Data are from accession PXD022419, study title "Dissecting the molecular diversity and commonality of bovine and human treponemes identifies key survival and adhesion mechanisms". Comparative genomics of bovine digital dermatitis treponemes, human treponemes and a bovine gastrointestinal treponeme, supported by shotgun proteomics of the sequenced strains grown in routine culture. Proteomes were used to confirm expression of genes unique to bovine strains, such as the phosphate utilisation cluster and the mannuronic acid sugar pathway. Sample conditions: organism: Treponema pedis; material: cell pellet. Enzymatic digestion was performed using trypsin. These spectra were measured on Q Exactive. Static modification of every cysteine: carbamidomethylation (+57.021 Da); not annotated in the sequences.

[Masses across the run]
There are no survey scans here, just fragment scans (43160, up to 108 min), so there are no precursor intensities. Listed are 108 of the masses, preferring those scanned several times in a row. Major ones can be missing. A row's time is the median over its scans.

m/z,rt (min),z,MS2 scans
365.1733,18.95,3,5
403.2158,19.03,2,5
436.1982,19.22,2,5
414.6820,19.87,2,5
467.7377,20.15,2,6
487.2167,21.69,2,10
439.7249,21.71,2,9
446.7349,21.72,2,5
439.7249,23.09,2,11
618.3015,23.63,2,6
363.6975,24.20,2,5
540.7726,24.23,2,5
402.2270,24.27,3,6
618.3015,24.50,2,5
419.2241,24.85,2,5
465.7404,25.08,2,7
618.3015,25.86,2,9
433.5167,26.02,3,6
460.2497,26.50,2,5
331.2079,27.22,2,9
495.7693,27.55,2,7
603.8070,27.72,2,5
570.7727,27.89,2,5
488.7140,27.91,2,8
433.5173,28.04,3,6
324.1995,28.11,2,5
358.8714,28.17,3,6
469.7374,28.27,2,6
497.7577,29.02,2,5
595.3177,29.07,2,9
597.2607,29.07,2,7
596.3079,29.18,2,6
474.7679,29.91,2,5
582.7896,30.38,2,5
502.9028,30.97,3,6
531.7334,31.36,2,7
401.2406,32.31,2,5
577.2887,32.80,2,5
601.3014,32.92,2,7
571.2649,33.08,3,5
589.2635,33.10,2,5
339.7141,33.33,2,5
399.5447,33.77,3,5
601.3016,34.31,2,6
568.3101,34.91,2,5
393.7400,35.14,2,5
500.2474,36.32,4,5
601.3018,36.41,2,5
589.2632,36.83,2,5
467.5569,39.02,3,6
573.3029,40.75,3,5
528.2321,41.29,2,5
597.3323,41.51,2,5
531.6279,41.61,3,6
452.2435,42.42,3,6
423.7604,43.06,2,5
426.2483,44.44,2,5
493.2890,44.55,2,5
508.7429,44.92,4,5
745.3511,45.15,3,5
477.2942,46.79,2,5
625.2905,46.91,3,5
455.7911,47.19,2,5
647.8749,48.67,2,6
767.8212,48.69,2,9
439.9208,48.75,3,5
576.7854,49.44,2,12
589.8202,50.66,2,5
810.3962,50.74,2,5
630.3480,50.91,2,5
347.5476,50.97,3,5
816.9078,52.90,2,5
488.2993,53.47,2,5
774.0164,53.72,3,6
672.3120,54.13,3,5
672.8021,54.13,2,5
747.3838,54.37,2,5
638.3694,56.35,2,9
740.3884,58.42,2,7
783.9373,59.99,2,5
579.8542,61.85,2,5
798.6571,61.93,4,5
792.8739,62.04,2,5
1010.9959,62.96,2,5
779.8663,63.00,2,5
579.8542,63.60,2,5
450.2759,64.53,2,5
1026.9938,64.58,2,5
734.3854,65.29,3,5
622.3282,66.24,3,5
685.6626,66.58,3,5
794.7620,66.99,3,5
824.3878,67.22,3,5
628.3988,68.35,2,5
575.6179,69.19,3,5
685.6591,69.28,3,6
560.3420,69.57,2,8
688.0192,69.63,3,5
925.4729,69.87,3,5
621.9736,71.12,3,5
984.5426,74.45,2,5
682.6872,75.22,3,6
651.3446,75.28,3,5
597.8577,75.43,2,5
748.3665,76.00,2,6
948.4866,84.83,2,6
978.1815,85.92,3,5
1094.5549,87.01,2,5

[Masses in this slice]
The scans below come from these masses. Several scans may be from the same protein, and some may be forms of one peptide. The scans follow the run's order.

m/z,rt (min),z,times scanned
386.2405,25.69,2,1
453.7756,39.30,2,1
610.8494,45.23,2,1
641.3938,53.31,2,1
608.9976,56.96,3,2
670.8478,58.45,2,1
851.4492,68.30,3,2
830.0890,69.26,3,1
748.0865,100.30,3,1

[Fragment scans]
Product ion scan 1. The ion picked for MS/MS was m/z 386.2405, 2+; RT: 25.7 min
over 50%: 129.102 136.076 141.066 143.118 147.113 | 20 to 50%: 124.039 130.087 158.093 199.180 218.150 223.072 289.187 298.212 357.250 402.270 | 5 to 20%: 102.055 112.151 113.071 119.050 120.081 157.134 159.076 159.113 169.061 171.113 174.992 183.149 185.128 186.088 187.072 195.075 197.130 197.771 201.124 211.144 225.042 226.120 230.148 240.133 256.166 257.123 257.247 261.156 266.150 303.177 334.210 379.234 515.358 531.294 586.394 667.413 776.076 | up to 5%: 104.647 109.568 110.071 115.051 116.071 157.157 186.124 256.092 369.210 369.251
Ions assigned: y1 +K (147.113); y2 +A (218.150); y3 +A (289.187); y4 +L (402.270); y5 +L (515.358); y6 +A (586.394); b2 +NA (186.088); b3 +A (257.123); y1-H2O (129.102); y1-NH3 (130.087); y2-NH3 (201.124); b2-NH3 (169.061); a2 (158.093); internal AAL (256.166); internal ALL (298.212); internal AALL (369.251)
First choice: NAALLAAK
Est. probability: 99%
Other contenders: none close

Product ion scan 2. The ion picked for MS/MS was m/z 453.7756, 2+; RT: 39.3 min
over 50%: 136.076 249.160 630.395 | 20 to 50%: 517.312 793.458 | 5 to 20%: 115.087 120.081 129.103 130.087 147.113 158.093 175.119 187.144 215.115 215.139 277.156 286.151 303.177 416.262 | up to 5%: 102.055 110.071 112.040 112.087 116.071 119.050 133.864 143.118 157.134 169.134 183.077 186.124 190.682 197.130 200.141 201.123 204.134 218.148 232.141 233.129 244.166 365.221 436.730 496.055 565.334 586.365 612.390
Ions assigned: y1 +R (175.119); y2 +G (232.141); y3 +A (303.177); y4 +I (416.262); y5 +T (517.312); y6 +I (630.395); y7 +Y (793.458); b2 +IY (277.156); y1-NH3 (158.093); y2-NH3 (215.115); y3-NH3 (286.151); y6-H2O (612.390); b5-H2O (586.365); a2 (249.160); internal IT-CO (187.144); internal IT-H2O (197.130); internal IT (215.139); imm. R-NH3 (112.087); imm. Y (136.076)
First choice: IYITIAGR
Est. probability: 99%
Other contenders: none close

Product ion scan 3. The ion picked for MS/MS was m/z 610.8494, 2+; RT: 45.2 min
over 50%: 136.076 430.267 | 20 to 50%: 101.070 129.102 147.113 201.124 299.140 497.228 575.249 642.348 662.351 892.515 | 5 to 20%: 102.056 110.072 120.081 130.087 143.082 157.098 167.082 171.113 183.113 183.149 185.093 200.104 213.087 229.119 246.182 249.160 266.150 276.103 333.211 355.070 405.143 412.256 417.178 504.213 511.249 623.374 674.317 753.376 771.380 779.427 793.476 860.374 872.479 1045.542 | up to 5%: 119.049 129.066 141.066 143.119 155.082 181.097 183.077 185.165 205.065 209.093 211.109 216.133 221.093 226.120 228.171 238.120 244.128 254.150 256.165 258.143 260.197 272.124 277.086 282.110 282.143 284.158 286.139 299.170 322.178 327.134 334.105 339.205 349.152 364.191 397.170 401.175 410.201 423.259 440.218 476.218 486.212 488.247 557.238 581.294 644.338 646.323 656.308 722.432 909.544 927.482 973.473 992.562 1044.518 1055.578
Ions assigned: y1 +K (147.113); y2 +I (260.197); y3 +Y (423.259); y5 +SL (623.374); y6 +V (722.432); y7 +A (793.476); y9 +AQ (992.562); b2 +EV (229.119); y1-H2O (129.102); y1-NH3 (130.087); b2-H2O (211.109); b3-H2O (282.143); b4-H2O (410.201); b6-NH3 (581.294); a1 (102.056); a2 (201.124); internal AVS (258.143); internal VAQ (299.170); imm. Q (101.070); imm. Y (136.076)
First choice: EVAQAVSLYIK
Est. probability: 99%
Other contenders: none close
Another precursor seems to contribute: AGM(ox)EVAVIDGVEPDPSVK (3+), giving b2 (129.066); y2 (246.182); b3 (276.103); y3 (333.211); b4 (405.143); y4 (430.267); b5 (504.213); b6 (575.249); y6 (642.348); b7 (674.317); y9 (927.482)

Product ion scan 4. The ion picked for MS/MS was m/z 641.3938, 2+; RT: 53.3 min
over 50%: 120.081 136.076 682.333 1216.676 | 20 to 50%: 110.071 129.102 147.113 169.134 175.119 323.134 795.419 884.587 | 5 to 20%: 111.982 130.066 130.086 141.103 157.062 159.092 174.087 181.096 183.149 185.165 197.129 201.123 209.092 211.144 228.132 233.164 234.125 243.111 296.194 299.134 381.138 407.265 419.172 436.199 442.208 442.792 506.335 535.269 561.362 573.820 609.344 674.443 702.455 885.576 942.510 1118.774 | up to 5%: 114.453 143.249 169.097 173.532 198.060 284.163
Ions assigned: y1 +K (147.113); y5 (561.362); y6 +I (674.443); y8 +PI (884.587); y8++ (442.792); b3 +NSP (299.134); y1-H2O (129.102); y1-NH3 (130.086); a2 (174.087)
First choice: NSPVPIITVITK
Est. probability: 85%
Other contenders: none close
Another precursor seems to contribute: EPNFLFVCTR (2+), giving y1 (175.119); y3 (436.199); y4 (535.269); y5 (682.333); y6 (795.419)

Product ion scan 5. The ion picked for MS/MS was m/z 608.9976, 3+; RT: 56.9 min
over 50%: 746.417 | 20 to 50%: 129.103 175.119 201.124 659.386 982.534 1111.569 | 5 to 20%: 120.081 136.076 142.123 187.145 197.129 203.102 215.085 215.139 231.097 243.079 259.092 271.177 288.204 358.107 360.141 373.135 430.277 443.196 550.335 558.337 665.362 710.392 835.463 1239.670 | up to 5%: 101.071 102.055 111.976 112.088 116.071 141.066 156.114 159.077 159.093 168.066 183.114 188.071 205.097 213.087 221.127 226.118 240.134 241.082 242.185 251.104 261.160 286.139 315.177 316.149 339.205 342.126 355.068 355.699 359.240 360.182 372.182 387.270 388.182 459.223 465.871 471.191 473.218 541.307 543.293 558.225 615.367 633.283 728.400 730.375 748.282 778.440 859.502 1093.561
Ions assigned: y1 +R (175.119); y2 +I (288.204); y3 +V (387.270); y4 +Y (550.335); y5 +D (665.362); y6 +I (778.440); y7 +G (835.463); y8 +F (982.534); y9 +E (1111.569); y10 +K (1239.670); b2 +IT (215.139); b4 +EE (473.218); y2-NH3 (271.177); y9-H2O (1093.561); b2-H2O (197.129); a2 (187.145); internal GID (286.139); internal TEE-H2O (342.126); internal TEE (360.141); imm. E (102.055); imm. R-NH3 (112.088); imm. F (120.081); imm. Y (136.076)
First choice: ITEELKEFGIDYVIR
Est. probability: 99%
Other contenders: none close

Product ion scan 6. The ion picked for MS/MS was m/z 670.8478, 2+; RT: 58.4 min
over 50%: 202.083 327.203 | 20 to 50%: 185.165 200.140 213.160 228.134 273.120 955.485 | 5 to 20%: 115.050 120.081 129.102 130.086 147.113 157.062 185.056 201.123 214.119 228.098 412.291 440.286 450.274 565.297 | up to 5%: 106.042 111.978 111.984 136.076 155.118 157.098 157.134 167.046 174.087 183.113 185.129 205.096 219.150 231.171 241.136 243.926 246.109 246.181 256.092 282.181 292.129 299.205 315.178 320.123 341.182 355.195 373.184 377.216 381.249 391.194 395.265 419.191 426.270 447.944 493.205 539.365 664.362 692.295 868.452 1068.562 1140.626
Ions assigned: y1 +K (147.113); y2 +V (246.181); y4 +GF (450.274); y5 +D (565.297); y6 +V (664.362); y8 +GF (868.452); y9 +S (955.485); y10 +L (1068.562); b2 +SN (202.083); b3 +A (273.120); y1-H2O (129.102); y1-NH3 (130.086); b2-NH3 (185.056); b3-NH3 (256.092); a2 (174.087); internal SGF (292.129); internal DGF (320.123); internal GFVD (419.191); imm. F (120.081)
First choice: SNALSGFVDGFVK
Est. probability: 99%
Other contenders: none close

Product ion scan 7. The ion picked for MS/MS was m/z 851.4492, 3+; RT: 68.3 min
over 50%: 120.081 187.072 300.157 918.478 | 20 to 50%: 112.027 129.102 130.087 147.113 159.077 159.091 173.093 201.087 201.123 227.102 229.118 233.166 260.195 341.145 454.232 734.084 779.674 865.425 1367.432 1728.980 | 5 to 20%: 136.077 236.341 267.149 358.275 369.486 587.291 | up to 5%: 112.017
Ions assigned: none made
First choice: unidentified

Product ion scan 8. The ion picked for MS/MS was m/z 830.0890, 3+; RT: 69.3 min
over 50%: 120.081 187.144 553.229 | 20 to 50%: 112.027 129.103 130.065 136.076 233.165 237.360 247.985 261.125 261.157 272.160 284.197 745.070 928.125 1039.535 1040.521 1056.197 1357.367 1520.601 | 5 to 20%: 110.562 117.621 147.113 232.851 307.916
Ions assigned: none made
First choice: no peptide assigned

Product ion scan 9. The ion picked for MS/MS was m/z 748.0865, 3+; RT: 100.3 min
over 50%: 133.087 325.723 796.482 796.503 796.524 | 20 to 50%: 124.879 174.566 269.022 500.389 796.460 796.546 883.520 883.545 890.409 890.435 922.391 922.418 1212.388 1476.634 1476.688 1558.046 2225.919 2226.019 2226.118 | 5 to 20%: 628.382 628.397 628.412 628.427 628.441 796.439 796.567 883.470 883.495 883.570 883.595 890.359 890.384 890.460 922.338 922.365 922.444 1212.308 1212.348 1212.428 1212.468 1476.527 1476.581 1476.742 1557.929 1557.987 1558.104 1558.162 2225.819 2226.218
Ions assigned: y6 (628.412); y8 +PA (796.503); y9 +S (883.545); b9 (890.435)
First choice: YGLDDAIAAIATALSPAALGIVR
Est. probability: 60%
Other contenders: none close

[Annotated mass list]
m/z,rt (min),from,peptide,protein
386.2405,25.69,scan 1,NAALLAAK,purE
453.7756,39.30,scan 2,IYITIAGR,purE
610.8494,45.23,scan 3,EVAQAVSLYIK,purE
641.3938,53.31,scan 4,NSPVPIITVITK,mnmE
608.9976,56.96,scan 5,ITEELKEFGIDYVIR,purE
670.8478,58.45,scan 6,SNALSGFVDGFVK,purE
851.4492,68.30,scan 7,not assigned,-
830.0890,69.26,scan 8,not assigned,-
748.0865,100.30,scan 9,YGLDDAIAAIATALSPAALGIVR (uncertain),"mnmE, if the peptide is right"

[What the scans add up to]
- Scans 1, 2, 3, 5 and 6: 5 peptides of Phosphoribosylaminoimidazole carboxylase (purE, S5ZWZ9, Treponema pedis). These scans cover residues 21-35, 61-81, 119-126 and 134-144 of its 163 residues.